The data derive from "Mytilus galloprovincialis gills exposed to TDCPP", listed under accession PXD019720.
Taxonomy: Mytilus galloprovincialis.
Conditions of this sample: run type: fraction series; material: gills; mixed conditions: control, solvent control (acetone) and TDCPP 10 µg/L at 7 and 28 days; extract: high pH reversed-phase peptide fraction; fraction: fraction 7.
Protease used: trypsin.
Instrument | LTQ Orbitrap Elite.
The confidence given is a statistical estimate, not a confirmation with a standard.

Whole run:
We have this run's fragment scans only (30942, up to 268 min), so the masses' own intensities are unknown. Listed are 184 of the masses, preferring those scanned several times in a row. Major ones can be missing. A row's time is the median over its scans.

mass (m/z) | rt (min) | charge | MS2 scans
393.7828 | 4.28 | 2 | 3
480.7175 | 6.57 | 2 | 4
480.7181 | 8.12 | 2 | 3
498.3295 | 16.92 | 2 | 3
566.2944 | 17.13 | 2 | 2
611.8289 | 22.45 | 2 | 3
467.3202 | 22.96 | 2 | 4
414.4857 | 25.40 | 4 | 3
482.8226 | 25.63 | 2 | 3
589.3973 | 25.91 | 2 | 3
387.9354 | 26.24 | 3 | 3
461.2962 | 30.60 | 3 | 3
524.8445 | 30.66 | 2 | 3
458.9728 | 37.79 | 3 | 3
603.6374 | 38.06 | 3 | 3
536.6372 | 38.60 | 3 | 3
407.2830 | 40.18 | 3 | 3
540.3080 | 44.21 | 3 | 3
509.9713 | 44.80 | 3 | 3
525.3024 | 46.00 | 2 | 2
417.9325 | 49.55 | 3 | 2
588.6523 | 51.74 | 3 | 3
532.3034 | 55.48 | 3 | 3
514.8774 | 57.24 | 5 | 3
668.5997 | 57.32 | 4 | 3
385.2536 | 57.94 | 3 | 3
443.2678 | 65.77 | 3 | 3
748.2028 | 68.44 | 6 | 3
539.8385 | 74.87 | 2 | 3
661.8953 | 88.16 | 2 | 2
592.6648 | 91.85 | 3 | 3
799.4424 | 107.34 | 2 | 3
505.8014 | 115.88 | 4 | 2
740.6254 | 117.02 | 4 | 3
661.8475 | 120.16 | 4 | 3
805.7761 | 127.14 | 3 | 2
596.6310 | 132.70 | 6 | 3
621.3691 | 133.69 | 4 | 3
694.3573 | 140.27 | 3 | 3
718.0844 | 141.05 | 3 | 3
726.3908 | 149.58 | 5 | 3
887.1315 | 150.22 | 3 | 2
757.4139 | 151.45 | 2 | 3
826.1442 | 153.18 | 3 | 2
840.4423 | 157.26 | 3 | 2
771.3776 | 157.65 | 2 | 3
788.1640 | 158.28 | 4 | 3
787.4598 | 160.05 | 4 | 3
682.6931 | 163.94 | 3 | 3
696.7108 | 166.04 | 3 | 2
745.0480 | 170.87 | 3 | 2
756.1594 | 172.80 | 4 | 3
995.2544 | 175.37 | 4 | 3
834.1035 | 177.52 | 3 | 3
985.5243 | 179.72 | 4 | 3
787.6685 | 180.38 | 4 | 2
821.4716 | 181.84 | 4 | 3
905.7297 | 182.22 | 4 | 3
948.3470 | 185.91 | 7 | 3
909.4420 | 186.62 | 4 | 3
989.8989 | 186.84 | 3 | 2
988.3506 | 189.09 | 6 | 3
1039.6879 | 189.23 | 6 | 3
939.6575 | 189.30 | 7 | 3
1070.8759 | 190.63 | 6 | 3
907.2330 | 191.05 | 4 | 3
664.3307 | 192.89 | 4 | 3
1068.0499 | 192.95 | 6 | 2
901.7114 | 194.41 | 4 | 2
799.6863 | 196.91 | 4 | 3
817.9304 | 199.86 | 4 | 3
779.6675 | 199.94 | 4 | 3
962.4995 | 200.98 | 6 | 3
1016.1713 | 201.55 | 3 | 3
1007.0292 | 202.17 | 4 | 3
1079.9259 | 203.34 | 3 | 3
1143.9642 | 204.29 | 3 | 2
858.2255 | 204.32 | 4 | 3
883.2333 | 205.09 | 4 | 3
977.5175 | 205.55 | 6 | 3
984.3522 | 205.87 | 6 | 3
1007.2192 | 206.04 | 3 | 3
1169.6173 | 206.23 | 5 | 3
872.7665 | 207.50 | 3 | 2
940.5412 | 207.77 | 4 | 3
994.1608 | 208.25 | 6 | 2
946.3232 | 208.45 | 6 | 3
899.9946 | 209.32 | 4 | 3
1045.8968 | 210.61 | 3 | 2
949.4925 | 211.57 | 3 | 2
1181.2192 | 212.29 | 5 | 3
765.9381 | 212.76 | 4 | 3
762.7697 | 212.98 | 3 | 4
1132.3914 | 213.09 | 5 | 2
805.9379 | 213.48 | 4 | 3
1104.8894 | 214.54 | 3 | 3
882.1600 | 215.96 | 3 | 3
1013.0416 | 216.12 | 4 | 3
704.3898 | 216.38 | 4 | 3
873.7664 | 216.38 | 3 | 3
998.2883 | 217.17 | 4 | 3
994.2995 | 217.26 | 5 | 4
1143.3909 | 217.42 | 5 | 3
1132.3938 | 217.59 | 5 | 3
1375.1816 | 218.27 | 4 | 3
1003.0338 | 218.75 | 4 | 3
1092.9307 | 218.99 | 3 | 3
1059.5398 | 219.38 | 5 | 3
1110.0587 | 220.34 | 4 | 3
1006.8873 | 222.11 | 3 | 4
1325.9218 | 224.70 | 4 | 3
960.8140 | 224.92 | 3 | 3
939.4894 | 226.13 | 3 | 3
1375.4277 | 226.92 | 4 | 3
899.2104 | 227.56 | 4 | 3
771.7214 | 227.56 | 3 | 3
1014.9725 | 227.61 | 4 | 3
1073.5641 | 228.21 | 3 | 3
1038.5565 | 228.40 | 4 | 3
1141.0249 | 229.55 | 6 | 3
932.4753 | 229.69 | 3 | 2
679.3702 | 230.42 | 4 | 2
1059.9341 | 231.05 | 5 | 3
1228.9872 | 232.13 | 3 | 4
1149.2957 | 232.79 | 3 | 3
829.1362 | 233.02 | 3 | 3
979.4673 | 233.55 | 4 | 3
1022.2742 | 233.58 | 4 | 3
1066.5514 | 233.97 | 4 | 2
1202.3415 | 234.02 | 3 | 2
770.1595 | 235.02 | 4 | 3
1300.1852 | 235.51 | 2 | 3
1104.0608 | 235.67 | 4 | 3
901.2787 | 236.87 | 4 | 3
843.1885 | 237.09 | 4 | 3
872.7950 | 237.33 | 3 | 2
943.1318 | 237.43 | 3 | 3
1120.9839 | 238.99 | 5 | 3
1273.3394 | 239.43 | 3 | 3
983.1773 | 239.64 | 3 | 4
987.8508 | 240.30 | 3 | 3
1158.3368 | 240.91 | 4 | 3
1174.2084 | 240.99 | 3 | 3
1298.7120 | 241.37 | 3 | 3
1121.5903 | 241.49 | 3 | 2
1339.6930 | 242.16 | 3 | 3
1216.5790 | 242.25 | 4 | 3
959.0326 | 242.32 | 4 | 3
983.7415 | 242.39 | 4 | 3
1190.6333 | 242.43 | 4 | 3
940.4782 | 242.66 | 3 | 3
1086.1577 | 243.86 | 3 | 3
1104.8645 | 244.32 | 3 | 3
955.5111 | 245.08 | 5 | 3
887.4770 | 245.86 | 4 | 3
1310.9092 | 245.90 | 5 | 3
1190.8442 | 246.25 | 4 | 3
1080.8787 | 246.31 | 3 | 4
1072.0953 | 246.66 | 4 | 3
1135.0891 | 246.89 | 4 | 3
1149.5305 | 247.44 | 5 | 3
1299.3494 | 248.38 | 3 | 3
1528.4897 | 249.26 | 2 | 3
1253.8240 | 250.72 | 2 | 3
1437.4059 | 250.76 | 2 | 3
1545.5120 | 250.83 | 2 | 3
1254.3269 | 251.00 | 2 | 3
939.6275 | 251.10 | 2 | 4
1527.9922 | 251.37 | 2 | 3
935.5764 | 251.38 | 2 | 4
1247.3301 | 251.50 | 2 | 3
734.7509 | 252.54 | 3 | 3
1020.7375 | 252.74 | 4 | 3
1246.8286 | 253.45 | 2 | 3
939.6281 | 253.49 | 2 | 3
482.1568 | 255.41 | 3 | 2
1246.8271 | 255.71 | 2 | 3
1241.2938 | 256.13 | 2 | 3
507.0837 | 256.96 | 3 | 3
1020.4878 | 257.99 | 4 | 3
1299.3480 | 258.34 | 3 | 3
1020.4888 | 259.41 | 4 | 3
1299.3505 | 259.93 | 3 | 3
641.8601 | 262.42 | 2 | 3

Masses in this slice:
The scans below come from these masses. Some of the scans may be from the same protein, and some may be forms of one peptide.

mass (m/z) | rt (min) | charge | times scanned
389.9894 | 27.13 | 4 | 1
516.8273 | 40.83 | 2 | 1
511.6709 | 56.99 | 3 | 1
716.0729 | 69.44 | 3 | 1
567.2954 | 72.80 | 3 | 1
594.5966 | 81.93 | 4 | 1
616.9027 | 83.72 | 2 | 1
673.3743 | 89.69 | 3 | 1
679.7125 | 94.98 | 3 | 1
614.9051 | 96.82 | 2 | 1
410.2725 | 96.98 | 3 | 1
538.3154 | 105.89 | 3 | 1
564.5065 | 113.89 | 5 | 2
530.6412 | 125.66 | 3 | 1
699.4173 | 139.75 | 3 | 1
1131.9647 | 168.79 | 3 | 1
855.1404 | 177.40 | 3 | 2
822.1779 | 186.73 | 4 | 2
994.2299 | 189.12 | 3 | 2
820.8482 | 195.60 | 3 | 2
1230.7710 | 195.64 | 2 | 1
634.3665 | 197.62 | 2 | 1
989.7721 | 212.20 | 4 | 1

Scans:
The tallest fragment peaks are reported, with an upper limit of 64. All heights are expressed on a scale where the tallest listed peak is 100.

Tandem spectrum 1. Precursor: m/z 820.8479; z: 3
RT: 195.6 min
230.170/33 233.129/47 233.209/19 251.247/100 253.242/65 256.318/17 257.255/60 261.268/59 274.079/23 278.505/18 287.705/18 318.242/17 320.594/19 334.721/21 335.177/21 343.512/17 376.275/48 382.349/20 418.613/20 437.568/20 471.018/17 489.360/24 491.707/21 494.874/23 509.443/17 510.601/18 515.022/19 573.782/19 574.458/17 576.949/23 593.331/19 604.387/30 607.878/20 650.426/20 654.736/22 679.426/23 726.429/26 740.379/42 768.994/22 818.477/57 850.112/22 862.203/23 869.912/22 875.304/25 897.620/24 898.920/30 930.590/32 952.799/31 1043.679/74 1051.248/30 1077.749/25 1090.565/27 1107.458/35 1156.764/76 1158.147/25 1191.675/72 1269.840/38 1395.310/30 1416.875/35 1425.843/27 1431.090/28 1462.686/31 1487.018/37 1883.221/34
Match: (+229.16)-IK(+229.16)ETLILPYLDVDLK(+229.16)
Confidence: 0.99
Source protein: Isocitrate dehydrogenase [NADP] (MGAL_10B004483, I1VYX3)
Fragment matches: 376.28 y1, 489.36 y2, 604.39 y3, 818.48 y5, 1191.68 y8, 930.59 b4, 1043.68 b5, 1156.76 b6, 1269.84 b7, 230.17 cleaved tag

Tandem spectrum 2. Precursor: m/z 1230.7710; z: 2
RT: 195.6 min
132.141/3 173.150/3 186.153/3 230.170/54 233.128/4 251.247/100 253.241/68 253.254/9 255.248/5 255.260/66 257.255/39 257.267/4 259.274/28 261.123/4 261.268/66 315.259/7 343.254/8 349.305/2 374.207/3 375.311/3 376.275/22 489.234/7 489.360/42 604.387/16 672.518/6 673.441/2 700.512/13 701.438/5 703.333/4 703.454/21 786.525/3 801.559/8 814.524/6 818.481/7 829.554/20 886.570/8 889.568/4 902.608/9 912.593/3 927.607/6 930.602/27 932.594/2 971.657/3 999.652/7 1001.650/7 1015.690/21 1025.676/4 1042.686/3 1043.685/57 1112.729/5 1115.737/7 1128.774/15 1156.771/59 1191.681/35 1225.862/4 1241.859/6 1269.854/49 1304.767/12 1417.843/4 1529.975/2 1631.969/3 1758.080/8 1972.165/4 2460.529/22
The same neutral mass as scan 1, in a different charge state and at about the same time. The peaks in common include scan 1's b5, b6, b7, y1, y2, y3, y5 and y8.
Match: (+229.16)-IK(+229.16)ETLILPYLDVDLK(+229.16)
Confidence: 0.99
Source protein: Isocitrate dehydrogenase [NADP] (MGAL_10B004483, I1VYX3)
Fragment matches: 376.28 y1, 489.36 y2, 604.39 y3, 703.45 y4, 818.48 y5, 1191.68 y8, 1304.77 y9, 1417.84 y10, 1631.97 y12, 343.25 b1, 700.51 b2, 829.55 b3, 930.60 b4, 1043.69 b5, 1156.77 b6, 1269.85 b7, 1529.98 b9, 1758.08 b11, 1972.17 b13, 912.59 b4-H2O, 1025.68 b5-H2O, 315.26 a1, 672.52 a2, 801.56 a3, 902.61 a4, 1015.69 a5, 1128.77 a6, 1241.86 a7, 2460.53 p, 233.13 int(PY-CO), 261.12 int(PY), 374.21 int(LPY), 489.23 int(PYLD), 701.44 int(K(+229.16)ETL), 703.33 int(PYLDVD), 230.17 cleaved tag

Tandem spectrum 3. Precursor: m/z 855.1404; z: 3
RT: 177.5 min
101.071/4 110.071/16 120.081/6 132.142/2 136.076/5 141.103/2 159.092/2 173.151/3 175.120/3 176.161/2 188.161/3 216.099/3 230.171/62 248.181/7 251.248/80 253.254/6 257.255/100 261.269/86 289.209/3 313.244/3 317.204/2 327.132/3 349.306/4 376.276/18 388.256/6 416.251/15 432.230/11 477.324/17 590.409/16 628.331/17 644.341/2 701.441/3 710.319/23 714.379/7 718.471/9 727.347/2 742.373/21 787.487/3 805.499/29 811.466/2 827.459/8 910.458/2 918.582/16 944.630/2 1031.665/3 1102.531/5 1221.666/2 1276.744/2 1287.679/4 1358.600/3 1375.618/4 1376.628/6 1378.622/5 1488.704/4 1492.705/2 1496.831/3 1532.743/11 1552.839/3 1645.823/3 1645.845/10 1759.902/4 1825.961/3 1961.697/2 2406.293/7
Match: (+229.16)-SDYDK(+229.16)GYMNLLSQLTK(+229.16)
Confidence: 0.99
Source protein: Glucosamine 6-phosphate N-acetyltransferase (MGAL_10B022082, A0A8B6DQR7)
Fragment matches: 376.28 y1, 477.32 y2, 590.41 y3, 718.47 y4, 805.50 y5, 918.58 y6, 1031.67 y7, 1276.74 y9, 1496.83 y11, 317.20 b1, 432.23 b2, 710.32 b4, 1287.68 b7, 644.34 b7++, 1532.74 b9, 1645.82 b10, 701.44 y4-NH3, 787.49 y5-H2O, 289.21 a1, 101.07 immonium Q, 136.08 immonium Y, 230.17 cleaved tag

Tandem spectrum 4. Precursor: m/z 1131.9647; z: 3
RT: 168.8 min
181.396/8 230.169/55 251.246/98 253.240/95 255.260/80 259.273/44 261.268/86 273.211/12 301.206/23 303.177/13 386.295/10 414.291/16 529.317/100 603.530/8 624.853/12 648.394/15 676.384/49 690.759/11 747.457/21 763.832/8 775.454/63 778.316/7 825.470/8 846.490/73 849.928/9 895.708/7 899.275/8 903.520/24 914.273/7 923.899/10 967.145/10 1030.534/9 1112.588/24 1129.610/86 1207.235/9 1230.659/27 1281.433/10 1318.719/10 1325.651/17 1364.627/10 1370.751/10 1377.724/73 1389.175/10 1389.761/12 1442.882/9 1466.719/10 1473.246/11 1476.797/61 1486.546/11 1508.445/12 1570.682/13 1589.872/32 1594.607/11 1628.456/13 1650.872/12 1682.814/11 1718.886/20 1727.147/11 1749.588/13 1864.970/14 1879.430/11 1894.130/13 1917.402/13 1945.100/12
Match: (+229.16)-ALDFVAPGNGK(+229.16)FELVFTPEGGK(+229.16)EQR
Confidence: 0.99
Source protein: Isocitrate dehydrogenase [NADP] (MGAL_10B004483, I1VYX3)
Fragment matches: 303.18 y2, 903.52 y6, 1129.61 y8, 1230.66 y9, 1377.72 y10, 1476.80 y11, 1589.87 y12, 301.21 b1, 414.29 b2, 529.32 b3, 676.38 b4, 775.45 b5, 846.49 b6, 1112.59 y8-NH3, 273.21 a1, 386.30 a2, 648.39 a4, 747.46 a5, 230.17 cleaved tag

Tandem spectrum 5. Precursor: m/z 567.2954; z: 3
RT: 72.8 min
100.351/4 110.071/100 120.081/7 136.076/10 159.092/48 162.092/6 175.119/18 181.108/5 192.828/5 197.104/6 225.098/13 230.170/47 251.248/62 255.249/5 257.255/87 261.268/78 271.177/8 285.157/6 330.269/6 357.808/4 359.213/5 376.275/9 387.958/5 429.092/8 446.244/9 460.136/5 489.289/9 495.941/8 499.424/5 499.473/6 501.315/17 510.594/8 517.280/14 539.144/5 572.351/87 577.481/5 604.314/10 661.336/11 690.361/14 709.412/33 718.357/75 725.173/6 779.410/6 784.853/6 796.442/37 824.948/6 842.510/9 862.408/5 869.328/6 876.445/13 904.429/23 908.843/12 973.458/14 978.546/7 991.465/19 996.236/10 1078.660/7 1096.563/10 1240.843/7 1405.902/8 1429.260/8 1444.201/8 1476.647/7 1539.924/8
Match: (+229.16)-ESASGGWSHANVLR
Confidence: 0.99
Source protein: 60 kDa SS-A/Ro ribonucleoprotein (MGAL_10B068729, A0A8B6H887)
Fragment matches: 175.12 y1, 501.32 y4, 572.35 y5, 709.41 y6, 796.44 y7, 1096.56 y10, 359.21 b1, 446.24 b2, 517.28 b3, 604.31 b4, 661.34 b5, 718.36 b6, 904.43 b7, 991.47 b8, 271.18 y2-NH3, 779.41 y7-NH3, 973.46 b8-H2O, 489.29 a3, 690.36 a6, 876.45 a7, 197.10 int(SH-CO), 225.10 int(SH), 285.16 int(ANV), 110.07 immonium H, 159.09 immonium W, 230.17 cleaved tag

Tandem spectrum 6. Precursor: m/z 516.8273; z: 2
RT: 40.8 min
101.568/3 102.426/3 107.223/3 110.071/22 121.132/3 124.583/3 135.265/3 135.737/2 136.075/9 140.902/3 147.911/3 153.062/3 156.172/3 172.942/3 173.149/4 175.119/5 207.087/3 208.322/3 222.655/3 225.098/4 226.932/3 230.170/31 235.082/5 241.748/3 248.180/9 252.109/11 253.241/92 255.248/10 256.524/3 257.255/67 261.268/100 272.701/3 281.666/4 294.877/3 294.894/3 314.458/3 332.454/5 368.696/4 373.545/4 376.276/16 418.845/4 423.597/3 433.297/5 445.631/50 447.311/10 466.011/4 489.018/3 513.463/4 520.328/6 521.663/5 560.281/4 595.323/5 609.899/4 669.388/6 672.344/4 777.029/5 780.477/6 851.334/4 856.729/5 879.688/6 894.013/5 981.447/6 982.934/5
Match: no reliable match

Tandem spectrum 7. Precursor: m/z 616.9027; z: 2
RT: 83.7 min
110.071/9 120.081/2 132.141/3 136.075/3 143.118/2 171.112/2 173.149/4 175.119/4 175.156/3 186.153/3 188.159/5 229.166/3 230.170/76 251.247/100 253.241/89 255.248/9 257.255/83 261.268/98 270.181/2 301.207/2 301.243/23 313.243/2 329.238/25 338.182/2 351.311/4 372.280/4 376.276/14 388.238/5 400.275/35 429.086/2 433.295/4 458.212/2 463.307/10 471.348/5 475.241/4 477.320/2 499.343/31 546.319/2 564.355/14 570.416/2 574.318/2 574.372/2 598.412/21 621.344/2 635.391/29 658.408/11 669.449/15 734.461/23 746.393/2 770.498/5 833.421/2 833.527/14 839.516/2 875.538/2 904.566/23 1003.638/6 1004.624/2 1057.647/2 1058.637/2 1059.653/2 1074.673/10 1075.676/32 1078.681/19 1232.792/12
Match: (+229.16)-VAVVATSK(+229.16)
Confidence: 0.99
Source protein: dynamin GTPase (MGAL_10B028612, A0A8B6ESA5)
Fragment matches: 376.28 y1, 463.31 y2, 564.36 y3, 635.39 y4, 734.46 y5, 833.53 y6, 904.57 y7, 329.24 b1, 400.28 b2, 499.34 b3, 598.41 b4, 669.45 b5, 770.50 b6, 839.52 b7-H2O, 301.24 a1, 372.28 a2, 471.35 a3, 570.42 a4, 1232.79 p, 270.18 int(AVV), 230.17 cleaved tag

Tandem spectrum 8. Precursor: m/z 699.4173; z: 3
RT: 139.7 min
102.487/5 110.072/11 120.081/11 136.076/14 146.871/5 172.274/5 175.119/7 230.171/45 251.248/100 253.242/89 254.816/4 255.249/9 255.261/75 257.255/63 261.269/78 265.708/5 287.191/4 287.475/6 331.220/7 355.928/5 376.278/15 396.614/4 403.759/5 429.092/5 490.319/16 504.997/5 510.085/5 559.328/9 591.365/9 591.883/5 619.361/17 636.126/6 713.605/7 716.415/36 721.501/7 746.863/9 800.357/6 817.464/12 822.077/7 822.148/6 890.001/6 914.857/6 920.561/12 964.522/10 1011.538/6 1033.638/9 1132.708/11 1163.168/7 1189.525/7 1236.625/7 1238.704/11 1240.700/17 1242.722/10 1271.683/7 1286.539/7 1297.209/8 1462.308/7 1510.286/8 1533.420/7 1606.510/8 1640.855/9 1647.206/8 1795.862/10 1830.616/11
Match: (+229.16)-GK(+229.16)FELVFTPEGGK(+229.16)
Confidence: 0.99
Source protein: Isocitrate dehydrogenase [NADP] (MGAL_10B004483, I1VYX3)
Fragment matches: 376.28 y1, 490.32 y3, 619.36 y4, 716.42 y5, 817.46 y6, 964.52 y7, 287.19 b1, 920.56 b4, 1033.64 b5, 1132.71 b6, 120.08 immonium F, 230.17 cleaved tag

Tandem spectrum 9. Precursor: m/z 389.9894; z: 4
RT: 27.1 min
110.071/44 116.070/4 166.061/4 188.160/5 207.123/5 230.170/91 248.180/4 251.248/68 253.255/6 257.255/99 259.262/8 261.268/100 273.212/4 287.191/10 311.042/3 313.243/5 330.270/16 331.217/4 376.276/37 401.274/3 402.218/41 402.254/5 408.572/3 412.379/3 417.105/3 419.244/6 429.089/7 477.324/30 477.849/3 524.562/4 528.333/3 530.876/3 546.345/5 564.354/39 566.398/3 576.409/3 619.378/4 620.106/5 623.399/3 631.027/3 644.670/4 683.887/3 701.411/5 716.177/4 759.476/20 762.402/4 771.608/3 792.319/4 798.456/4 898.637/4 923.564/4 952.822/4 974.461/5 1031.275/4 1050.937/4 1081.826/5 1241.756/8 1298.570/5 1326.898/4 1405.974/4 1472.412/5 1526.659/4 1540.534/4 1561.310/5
Match: (+229.16)-GDK(+229.16)PHSTK(+229.16)
Confidence: 0.99
Source protein: Uncharacterized protein (MGAL_10B078096, A0A8B6GXI4)
Fragment matches: 376.28 y1, 477.32 y2, 564.35 y3, 701.41 y4, 287.19 b1, 402.22 b2, 759.48 b3, 546.35 y3-H2O, 110.07 immonium H, 230.17 cleaved tag

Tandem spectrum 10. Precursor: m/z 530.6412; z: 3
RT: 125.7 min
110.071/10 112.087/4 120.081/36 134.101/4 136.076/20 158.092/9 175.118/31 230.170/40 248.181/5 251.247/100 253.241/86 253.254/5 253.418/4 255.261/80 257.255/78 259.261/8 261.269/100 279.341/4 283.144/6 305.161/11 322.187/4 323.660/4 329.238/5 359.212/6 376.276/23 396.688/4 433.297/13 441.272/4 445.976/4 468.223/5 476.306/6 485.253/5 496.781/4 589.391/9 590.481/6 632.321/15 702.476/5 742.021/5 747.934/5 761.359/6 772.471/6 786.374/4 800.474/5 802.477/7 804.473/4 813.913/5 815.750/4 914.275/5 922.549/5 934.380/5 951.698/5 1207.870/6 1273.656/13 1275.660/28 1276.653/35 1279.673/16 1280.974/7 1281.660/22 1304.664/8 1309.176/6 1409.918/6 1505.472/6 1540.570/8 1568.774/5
Match: (+229.16)-EK(+229.16)LEFYFR
Confidence: 0.90
Source protein: EF-hand domain-containing protein (MGAL_10B025752, A0A8B6DQY3)
Fragment matches: 175.12 y1, 322.19 y2, 485.25 y3, 632.32 y4, 761.36 y5, 359.21 b1, 158.09 y1-NH3, 305.16 y2-NH3, 468.22 y3-NH3, 112.09 immonium R-NH3, 120.08 immonium F, 136.08 immonium Y, 230.17 cleaved tag

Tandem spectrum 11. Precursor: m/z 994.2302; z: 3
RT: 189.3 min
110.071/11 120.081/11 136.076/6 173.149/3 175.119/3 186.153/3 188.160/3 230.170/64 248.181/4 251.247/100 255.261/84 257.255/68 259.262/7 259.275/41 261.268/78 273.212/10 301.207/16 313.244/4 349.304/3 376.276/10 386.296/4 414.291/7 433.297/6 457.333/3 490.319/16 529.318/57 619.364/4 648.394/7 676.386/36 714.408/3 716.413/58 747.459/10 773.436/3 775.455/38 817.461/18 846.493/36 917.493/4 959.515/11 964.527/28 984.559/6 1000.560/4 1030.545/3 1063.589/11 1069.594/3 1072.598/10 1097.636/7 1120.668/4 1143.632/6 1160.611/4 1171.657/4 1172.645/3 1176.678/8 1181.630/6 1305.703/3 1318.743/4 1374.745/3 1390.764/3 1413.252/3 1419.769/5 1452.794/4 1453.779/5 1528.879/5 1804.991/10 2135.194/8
Compared with scan 4, the neutral mass is about 413.20 Da lighter. Recurring here: scan 4's b1, b2, b3, b4, b5 and b6. Moved by the same mass: that scan's y6 to 490.32 (y3 here), y8 to 716.41 (y5 here), y9 to 817.46 (y6 here), y10 to 964.53 (y7 here), y11 to 1063.59 (y8 here).
Match: (+229.16)-ALDFVAPGNGK(+229.16)FELVFTPEGGK(+229.16)
Confidence: 0.99
Source protein: Isocitrate dehydrogenase [NADP] (MGAL_10B004483, I1VYX3)
Fragment matches: 376.28 y1, 433.30 y2, 490.32 y3, 619.36 y4, 716.41 y5, 817.46 y6, 964.53 y7, 1063.59 y8, 1176.68 y9, 1452.79 y11, 2135.19 y16, 301.21 b1, 414.29 b2, 529.32 b3, 676.39 b4, 775.46 b5, 846.49 b6, 1000.56 b8, 1528.88 b11, 1804.99 b13, 273.21 a1, 386.30 a2, 648.39 a4, 747.46 a5, 120.08 immonium F, 230.17 cleaved tag

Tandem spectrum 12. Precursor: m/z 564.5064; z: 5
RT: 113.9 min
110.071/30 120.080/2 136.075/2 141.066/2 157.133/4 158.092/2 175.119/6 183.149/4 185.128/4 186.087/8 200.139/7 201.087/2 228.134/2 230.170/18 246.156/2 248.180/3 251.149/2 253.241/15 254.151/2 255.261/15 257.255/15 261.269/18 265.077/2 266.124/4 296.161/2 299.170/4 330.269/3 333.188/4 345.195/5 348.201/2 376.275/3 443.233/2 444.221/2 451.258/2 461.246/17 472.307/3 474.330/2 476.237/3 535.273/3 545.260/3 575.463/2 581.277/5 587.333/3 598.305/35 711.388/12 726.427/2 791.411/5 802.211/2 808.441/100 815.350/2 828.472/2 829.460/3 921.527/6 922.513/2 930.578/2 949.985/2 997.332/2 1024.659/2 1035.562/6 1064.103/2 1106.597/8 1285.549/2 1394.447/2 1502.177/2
Match: (+229.16)-DMSHDK(+229.16)NLEALANIPIHQSAR
Confidence: 0.99
Source protein: Ion transport domain-containing protein (MGAL_10B009015, A0A8B6GIP7)
Fragment matches: 175.12 y1, 246.16 y2, 333.19 y3, 461.25 y4, 598.31 y5, 711.39 y6, 808.44 y7, 921.53 y8, 1035.56 y9, 1106.60 y10, 345.20 b1, 476.24 b2, 815.35 b5, 158.09 y1-NH3, 443.23 y4-H2O, 444.22 y4-NH3, 581.28 y5-NH3, 791.41 y7-NH3, 545.26 b3-H2O, 535.27 a3, 157.13 int(AL-CO), 185.13 int(AL), 186.09 int(AN), 200.14 int(NL-CO), 201.09 int(EA), 228.13 int(NL), 251.15 int(IH), 266.12 int(HQ), 299.17 int(LAN), 348.20 int(PIH), 472.31 int(K(+229.16)N), 587.33 int(DK(+229.16)N), 110.07 immonium H, 230.17 cleaved tag

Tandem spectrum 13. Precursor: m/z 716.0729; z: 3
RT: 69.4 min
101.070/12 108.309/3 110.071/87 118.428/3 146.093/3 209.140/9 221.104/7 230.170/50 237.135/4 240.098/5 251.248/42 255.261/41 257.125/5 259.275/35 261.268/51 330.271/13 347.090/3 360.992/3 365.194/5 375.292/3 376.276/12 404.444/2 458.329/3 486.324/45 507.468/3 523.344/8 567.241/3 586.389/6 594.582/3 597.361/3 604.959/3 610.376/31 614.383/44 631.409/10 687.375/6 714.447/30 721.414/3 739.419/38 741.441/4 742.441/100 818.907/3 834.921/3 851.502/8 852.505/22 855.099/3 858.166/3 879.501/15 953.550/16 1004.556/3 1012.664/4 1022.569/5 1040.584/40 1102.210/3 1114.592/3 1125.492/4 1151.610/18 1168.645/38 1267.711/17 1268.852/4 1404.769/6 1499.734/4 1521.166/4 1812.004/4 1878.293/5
Match: K(+229.16)QQQHVQSTLESFK(+229.16)
Confidence: 0.85
Competing matches: (+229.16)-KQQQHVQSTLESFK(+229.16) (0.15)
Localization is not certain.
Source protein: SH3 domain-binding glutamic acid-rich protein (MGAL_10B067948, A0A8B6EAT8)
Fragment matches, taking the likeliest candidate: 376.28 y1, 523.34 y2, 610.38 y3, 739.42 y4, 852.51 y5, 953.55 y6, 1040.58 y7, 1168.65 y8, 1267.71 y9, 1404.77 y10, 486.32 b2, 614.38 b3, 742.44 b4, 879.50 b5, 721.41 y4-H2O, 1022.57 y7-H2O, 1151.61 y8-NH3, 597.36 b3-NH3, 330.27 a1, 458.33 a2, 586.39 a3, 714.45 a4, 851.50 a5, 209.14 int(HV-CO), 237.14 int(HV), 257.13 int(QQ), 365.19 int(QHV), 101.07 immonium Q, 110.07 immonium H, 230.17 cleaved tag

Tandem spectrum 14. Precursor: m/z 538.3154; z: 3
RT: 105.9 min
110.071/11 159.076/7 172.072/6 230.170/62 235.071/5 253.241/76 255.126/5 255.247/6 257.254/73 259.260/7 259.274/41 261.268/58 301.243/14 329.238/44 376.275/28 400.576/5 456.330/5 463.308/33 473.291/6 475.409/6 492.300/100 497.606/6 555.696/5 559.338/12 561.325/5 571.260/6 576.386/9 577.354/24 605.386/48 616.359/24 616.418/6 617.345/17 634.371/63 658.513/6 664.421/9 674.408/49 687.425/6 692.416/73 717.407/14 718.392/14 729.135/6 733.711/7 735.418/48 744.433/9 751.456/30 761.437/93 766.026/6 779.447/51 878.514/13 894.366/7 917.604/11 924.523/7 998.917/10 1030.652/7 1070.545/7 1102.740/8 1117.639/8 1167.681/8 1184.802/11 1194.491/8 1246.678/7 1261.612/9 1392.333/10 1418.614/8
Match: (+229.16)-VYISSVTGNSK(+229.16)
Confidence: 0.99
Source protein: SH3 domain-binding glutamic acid-rich protein (MGAL_10B067948, A0A8B6EAT8)
Fragment matches: 376.28 y1, 463.31 y2, 577.35 y3, 634.37 y4, 735.42 y5, 561.33 y9++, 329.24 b1, 492.30 b2, 605.39 b3, 692.42 b4, 779.45 b5, 878.51 b6, 559.34 y3-H2O, 616.36 y4-H2O, 617.35 y4-NH3, 717.41 y5-H2O, 718.39 y5-NH3, 674.41 b4-H2O, 761.44 b5-H2O, 301.24 a1, 664.42 a4, 751.46 a5, 159.08 int(TG), 172.07 int(GN), 230.17 cleaved tag

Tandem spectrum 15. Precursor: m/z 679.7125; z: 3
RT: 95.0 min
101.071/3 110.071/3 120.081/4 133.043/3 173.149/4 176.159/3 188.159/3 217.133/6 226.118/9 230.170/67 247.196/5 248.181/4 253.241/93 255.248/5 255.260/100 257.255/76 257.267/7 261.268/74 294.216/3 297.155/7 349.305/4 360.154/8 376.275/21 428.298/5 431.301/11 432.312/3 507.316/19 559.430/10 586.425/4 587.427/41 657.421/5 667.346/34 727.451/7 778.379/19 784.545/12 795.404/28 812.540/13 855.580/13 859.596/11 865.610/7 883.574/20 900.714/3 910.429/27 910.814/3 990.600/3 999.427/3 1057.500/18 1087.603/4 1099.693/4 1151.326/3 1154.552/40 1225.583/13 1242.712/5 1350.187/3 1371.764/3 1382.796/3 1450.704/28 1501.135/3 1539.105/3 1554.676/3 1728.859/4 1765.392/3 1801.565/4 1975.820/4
Match: (+229.16)-K(+229.16)PQAPFDQC(+57.02)MK(+229.16)
Confidence: 0.99
Source protein: NADH dehydrogenase (Ubiquinone) 1 alpha subcomplex subunit 8 (MGAL_10B040702, A0A8B6DFL9)
Fragment matches: 376.28 y1, 507.32 y2, 667.35 y3, 795.40 y4, 910.43 y5, 1057.50 y6, 1154.55 y7, 1225.58 y8, 1450.70 y10, 587.43 b1, 294.22 b1++, 812.54 b3, 883.57 b4, 1242.71 b7, 778.38 y4-NH3, 559.43 a1, 784.55 a3, 855.58 a4, 297.16 int(PQA), 360.15 int(PFD), 101.07 immonium Q, 120.08 immonium F, 133.04 immonium C(cam), 230.17 cleaved tag

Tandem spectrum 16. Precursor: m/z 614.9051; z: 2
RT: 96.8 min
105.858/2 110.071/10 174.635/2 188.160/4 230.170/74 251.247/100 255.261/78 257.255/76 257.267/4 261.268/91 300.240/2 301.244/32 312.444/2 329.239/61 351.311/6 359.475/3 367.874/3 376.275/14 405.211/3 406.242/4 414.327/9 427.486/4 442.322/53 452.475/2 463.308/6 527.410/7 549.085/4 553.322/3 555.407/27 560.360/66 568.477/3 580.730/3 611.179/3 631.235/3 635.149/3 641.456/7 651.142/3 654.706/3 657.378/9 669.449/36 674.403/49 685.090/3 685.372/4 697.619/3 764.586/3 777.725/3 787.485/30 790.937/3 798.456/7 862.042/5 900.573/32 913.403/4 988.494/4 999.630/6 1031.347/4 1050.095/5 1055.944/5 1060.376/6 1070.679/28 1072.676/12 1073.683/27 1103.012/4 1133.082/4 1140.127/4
Match: (+229.16)-VIINPSK(+229.16)
Confidence: 0.99
Source protein: Tumor necrosis factor ligand superfamily member 10 (MGAL_10B011385, A0A8B6DJQ5)
Fragment matches: 376.28 y1, 463.31 y2, 560.36 y3, 674.40 y4, 787.49 y5, 900.57 y6, 329.24 b1, 442.32 b2, 555.41 b3, 669.45 b4, 657.38 y4-NH3, 301.24 a1, 414.33 a2, 527.41 a3, 641.46 a4, 230.17 cleaved tag

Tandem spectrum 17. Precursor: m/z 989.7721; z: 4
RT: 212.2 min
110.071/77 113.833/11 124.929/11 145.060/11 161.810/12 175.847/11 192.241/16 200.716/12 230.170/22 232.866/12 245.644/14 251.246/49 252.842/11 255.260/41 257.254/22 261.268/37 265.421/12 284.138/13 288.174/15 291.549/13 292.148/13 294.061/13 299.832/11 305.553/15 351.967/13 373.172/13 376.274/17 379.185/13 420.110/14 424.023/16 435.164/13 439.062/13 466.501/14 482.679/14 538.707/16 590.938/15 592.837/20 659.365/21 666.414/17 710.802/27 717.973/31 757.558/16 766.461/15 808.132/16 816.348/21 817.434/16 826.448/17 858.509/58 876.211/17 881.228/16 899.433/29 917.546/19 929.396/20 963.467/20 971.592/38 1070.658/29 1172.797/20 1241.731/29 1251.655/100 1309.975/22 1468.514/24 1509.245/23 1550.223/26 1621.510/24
Match: (+229.16)-VLSLTDLVFNHTATDTPWIVDHPEC(+57.02)VYNLK(+229.16)
Confidence: 0.60
Source protein: Glycogen debranching enzyme (MGAL_10B033162, A0A8B6DTR6), if the peptide is right
Fragment matches: 376.27 y1, 766.46 y4, 1251.66 y8, 858.51 b6, 971.59 b7, 1070.66 b8, 110.07 immonium H, 230.17 cleaved tag

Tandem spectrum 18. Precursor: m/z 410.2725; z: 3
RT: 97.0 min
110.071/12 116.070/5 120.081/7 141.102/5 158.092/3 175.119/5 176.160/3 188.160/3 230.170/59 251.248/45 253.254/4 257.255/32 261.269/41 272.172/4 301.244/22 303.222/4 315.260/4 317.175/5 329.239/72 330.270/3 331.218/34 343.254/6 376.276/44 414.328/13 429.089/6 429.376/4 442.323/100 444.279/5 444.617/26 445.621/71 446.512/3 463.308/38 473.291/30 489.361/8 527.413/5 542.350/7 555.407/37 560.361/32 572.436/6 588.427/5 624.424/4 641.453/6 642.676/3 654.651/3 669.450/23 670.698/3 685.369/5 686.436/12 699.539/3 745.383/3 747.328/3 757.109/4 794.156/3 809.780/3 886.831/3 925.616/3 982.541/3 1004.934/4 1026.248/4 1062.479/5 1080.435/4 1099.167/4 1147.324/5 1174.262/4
The same neutral mass as scan 16, at another charge and at about the same time. Recurring here: scan 16's b1, b2, b3, b4, y1, y2 and y3.
Match: (+229.16)-VIINPSK(+229.16)
Confidence: 0.99
Source protein: Tumor necrosis factor ligand superfamily member 10 (MGAL_10B011385, A0A8B6DJQ5)
Fragment matches: 376.28 y1, 463.31 y2, 560.36 y3, 329.24 b1, 442.32 b2, 555.41 b3, 669.45 b4, 542.35 y3-H2O, 272.17 y3-NH3++, 301.24 a1, 414.33 a2, 527.41 a3, 641.45 a4, 230.17 cleaved tag

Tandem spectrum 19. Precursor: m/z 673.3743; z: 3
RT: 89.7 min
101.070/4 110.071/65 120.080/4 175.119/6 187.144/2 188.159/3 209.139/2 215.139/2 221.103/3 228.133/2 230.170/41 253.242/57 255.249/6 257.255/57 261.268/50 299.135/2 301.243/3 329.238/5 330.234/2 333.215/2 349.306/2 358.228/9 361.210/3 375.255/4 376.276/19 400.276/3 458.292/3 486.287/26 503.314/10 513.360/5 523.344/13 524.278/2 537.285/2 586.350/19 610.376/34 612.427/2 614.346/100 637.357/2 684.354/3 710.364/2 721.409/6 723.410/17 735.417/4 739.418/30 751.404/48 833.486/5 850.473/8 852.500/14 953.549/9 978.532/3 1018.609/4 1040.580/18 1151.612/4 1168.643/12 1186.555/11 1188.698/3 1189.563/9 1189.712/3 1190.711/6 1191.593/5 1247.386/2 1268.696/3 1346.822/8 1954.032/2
Against scan 13, this peptide measures about 128.10 Da lighter. Shared peaks include scan 13's y1, y2, y3, y4, y5, y6, y7 and y8. Shifted by that mass: scan 13's b2 to 358.23 (b1 here), b3 to 486.29 (b2 here), b4 to 614.35 (b3 here), b5 to 751.40 (b4 here).
Match: (+229.16)-QQQHVQSTLESFK(+229.16)
Confidence: 0.99
Source protein: SH3 domain-binding glutamic acid-rich protein (MGAL_10B067948, A0A8B6EAT8)
Fragment matches: 376.28 y1, 523.34 y2, 610.38 y3, 739.42 y4, 852.50 y5, 953.55 y6, 1040.58 y7, 1168.64 y8, 358.23 b1, 486.29 b2, 614.35 b3, 751.40 b4, 850.47 b5, 978.53 b6, 721.41 y4-H2O, 361.21 y4-H2O++, 1151.61 y8-NH3, 524.28 b7-H2O++, 330.23 a1, 458.29 a2, 586.35 a3, 723.41 a4, 187.14 int(TL-CO), 215.14 int(TL), 228.13 int(VQ), 101.07 immonium Q, 110.07 immonium H, 120.08 immonium F, 230.17 cleaved tag

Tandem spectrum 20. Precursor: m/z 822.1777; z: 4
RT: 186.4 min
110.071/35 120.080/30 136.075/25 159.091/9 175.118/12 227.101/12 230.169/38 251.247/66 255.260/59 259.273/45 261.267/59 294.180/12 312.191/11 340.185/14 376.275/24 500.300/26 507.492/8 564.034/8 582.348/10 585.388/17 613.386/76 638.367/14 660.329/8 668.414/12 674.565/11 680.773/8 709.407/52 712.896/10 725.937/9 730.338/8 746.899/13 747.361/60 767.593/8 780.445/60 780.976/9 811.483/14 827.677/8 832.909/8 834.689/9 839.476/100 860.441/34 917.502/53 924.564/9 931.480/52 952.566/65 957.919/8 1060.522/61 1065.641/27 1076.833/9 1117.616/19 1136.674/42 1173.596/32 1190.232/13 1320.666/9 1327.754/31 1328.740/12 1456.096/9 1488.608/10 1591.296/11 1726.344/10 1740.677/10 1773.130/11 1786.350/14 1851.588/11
Match: (+229.16)-NVK(+229.16)PEHYLYTM(+15.99)DFLEAISEELNR
Confidence: 0.90
Source protein: Isocitrate dehydrogenase [NADP] (MGAL_10B004483, I1VYX3)
Fragment matches: 175.12 y1, 660.33 y5, 747.36 y6, 860.44 y7, 931.48 y8, 1060.52 y9, 1173.60 y10, 1320.67 y11, 582.35 b6++, 730.34 y6-NH3, 110.07 immonium H, 120.08 immonium F, 136.08 immonium Y, 230.17 cleaved tag
Probable second peptide in the scan: (+229.16)-GVNIPEIIAPITVHAAFDK(+229.16) (3+), giving 376.28 y1, 500.30 b3, 613.39 b4, 638.37 y3, 709.41 y4, 780.45 y5, 839.48 b6, 917.50 y6, 952.57 b7, 1065.64 b8, 1117.62 y8, 1136.67 b9, 1327.75 y10

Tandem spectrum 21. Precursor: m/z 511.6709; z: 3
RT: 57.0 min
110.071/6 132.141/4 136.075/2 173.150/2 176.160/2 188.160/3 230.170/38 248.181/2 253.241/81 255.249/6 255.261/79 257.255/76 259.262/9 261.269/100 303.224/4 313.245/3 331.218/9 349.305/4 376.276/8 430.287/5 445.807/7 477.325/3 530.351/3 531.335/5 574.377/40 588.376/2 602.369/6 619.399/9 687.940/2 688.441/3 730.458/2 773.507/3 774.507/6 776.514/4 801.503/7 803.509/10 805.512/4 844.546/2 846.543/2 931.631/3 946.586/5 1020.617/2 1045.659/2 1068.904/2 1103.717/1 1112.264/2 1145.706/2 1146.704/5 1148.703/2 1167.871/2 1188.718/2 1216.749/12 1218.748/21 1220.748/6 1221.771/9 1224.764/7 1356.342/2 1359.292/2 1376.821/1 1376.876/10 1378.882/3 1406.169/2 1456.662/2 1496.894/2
Match: (+229.16)-TVTAK(+229.16)PTK(+229.16)
Confidence: 0.90
Source protein: 60S ribosomal protein L29 (MGAL_10B023675, A0A8B6ENI6)
Fragment matches: 376.28 y1, 477.33 y2, 574.38 y3, 931.63 y4, 1103.72 y6, 331.22 b1, 430.29 b2, 531.34 b3, 602.37 b4, 303.22 a1, 230.17 cleaved tag

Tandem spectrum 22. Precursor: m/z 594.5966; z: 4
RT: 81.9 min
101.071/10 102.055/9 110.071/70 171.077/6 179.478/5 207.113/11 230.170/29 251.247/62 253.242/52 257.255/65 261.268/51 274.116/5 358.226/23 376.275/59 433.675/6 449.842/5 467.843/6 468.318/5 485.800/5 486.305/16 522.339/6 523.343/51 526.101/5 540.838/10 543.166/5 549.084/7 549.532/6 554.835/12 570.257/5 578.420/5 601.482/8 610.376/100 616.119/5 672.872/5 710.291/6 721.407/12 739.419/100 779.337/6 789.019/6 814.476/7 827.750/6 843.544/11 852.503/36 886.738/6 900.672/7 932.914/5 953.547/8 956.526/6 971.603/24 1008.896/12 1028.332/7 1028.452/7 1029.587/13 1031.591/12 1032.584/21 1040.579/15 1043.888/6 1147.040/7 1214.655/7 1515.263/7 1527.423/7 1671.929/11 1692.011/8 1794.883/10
Compared with scan 13, this peptide measures about 229.16 Da heavier. Recurring here: scan 13's y1, y2, y3, y4, y5, y6 and y7. Shifted by that mass: that scan's b3 to 843.54, b4 to 971.60.
Match: (+229.16)-K(+229.16)QQQHVQSTLESFK(+229.16)
Confidence: 0.98
Source protein: SH3 domain-binding glutamic acid-rich protein (MGAL_10B067948, A0A8B6EAT8)
Fragment matches: 376.28 y1, 523.34 y2, 610.38 y3, 739.42 y4, 852.50 y5, 953.55 y6, 1040.58 y7, 843.54 b3, 971.60 b4, 486.31 b4++, 554.84 b5++, 721.41 y4-H2O, 101.07 immonium Q, 102.06 immonium E, 110.07 immonium H, 230.17 cleaved tag

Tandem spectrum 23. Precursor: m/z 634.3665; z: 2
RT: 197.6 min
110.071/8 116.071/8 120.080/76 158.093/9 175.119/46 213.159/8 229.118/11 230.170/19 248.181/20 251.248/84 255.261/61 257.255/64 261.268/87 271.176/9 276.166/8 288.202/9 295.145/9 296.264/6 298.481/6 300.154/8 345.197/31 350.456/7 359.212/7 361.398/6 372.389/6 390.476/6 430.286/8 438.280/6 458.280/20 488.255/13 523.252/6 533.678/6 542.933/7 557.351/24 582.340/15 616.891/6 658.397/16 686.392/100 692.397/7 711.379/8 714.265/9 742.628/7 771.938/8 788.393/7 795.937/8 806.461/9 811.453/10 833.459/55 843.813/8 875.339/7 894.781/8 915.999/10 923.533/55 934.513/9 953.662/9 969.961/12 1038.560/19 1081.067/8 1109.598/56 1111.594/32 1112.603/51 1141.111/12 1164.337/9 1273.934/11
Match: (+229.16)-DIVEFFLR
Confidence: 0.99
Source protein: Ion transport domain-containing protein (MGAL_10B009015, A0A8B6GIP7)
Fragment matches: 175.12 y1, 288.20 y2, 582.34 y4, 711.38 y5, 923.53 y7, 345.20 b1, 458.28 b2, 557.35 b3, 686.39 b4, 833.46 b5, 158.09 y1-NH3, 271.18 y2-NH3, 430.29 a2, 658.40 a4, 523.25 int(VEFF), 120.08 immonium F, 230.17 cleaved tag

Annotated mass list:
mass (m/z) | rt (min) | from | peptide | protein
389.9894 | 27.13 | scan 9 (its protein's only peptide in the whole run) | (+229.16)-GDK(+229.16)PHSTK(+229.16) | Uncharacterized protein (A0A8B6GXI4) (rests on one peptide)
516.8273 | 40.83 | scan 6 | unknown | -
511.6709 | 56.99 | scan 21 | (+229.16)-TVTAK(+229.16)PTK(+229.16) | 60S ribosomal protein L29 (A0A8B6ENI6)
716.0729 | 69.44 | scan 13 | K(+229.16)QQQHVQSTLESFK(+229.16) (site uncertain) | SH3 domain-binding glutamic acid-rich protein (A0A8B6EAT8)
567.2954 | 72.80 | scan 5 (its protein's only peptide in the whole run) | (+229.16)-ESASGGWSHANVLR | 60 kDa SS-A/Ro ribonucleoprotein (A0A8B6H887) (rests on one peptide)
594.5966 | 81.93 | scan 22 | (+229.16)-K(+229.16)QQQHVQSTLESFK(+229.16) | SH3 domain-binding glutamic acid-rich protein (A0A8B6EAT8)
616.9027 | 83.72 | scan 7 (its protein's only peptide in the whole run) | (+229.16)-VAVVATSK(+229.16) | dynamin GTPase (A0A8B6ESA5) (rests on one peptide)
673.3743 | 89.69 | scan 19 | (+229.16)-QQQHVQSTLESFK(+229.16) | SH3 domain-binding glutamic acid-rich protein (A0A8B6EAT8)
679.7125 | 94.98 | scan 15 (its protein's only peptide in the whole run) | (+229.16)-K(+229.16)PQAPFDQC(+57.02)MK(+229.16) | NADH dehydrogenase (Ubiquinone) 1 alpha subcomplex subunit 8 (A0A8B6DFL9) (rests on one peptide)
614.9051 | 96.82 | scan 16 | (+229.16)-VIINPSK(+229.16) | Tumor necrosis factor ligand superfamily member 10 (A0A8B6DJQ5)
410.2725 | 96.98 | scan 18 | (+229.16)-VIINPSK(+229.16) | Tumor necrosis factor ligand superfamily member 10 (A0A8B6DJQ5)
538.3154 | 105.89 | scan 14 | (+229.16)-VYISSVTGNSK(+229.16) | SH3 domain-binding glutamic acid-rich protein (A0A8B6EAT8)
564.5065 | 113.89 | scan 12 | (+229.16)-DMSHDK(+229.16)NLEALANIPIHQSAR | Ion transport domain-containing protein (A0A8B6GIP7)
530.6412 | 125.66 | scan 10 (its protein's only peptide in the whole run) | (+229.16)-EK(+229.16)LEFYFR | EF-hand domain-containing protein (A0A8B6DQY3) (rests on one peptide)
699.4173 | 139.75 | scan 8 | (+229.16)-GK(+229.16)FELVFTPEGGK(+229.16) | Isocitrate dehydrogenase [NADP] (I1VYX3)
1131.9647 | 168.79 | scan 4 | (+229.16)-ALDFVAPGNGK(+229.16)FELVFTPEGGK(+229.16)EQR | Isocitrate dehydrogenase [NADP] (I1VYX3)
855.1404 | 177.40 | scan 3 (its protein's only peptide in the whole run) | (+229.16)-SDYDK(+229.16)GYMNLLSQLTK(+229.16) | Glucosamine 6-phosphate N-acetyltransferase (A0A8B6DQR7) (rests on one peptide)
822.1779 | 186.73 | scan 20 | (+229.16)-NVK(+229.16)PEHYLYTM(+15.99)DFLEAISEELNR | Isocitrate dehydrogenase [NADP] (I1VYX3)
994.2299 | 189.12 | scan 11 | (+229.16)-ALDFVAPGNGK(+229.16)FELVFTPEGGK(+229.16) | Isocitrate dehydrogenase [NADP] (I1VYX3)
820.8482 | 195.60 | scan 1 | (+229.16)-IK(+229.16)ETLILPYLDVDLK(+229.16) | Isocitrate dehydrogenase [NADP] (I1VYX3)
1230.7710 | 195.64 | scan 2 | (+229.16)-IK(+229.16)ETLILPYLDVDLK(+229.16) | Isocitrate dehydrogenase [NADP] (I1VYX3)
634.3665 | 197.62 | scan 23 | (+229.16)-DIVEFFLR | Ion transport domain-containing protein (A0A8B6GIP7)
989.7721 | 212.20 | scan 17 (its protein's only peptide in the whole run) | (+229.16)-VLSLTDLVFNHTATDTPWIVDHPEC(+57.02)VYNLK(+229.16) (uncertain) | Glycogen debranching enzyme (A0A8B6DTR6), if the peptide is right (rests on one peptide)

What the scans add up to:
- Scans 1, 2, 4, 8, 11 and 20: 5 peptides of Isocitrate dehydrogenase [NADP] (MGAL_10B004483, I1VYX3). These scans cover residues 64-78, 179-203 and 422-444 of its 448 residues.
- Scans 12 and 23: 2 peptides of Ion transport domain-containing protein (MGAL_10B009015, A0A8B6GIP7). These scans cover residues 119-139 and 462-469 of its 1222 residues.
- Scans 13, 14, 19 and 22: 3 peptides of SH3 domain-binding glutamic acid-rich protein (MGAL_10B067948, A0A8B6EAT8). These scans cover residues 5-15 and 18-31 of its 136 residues.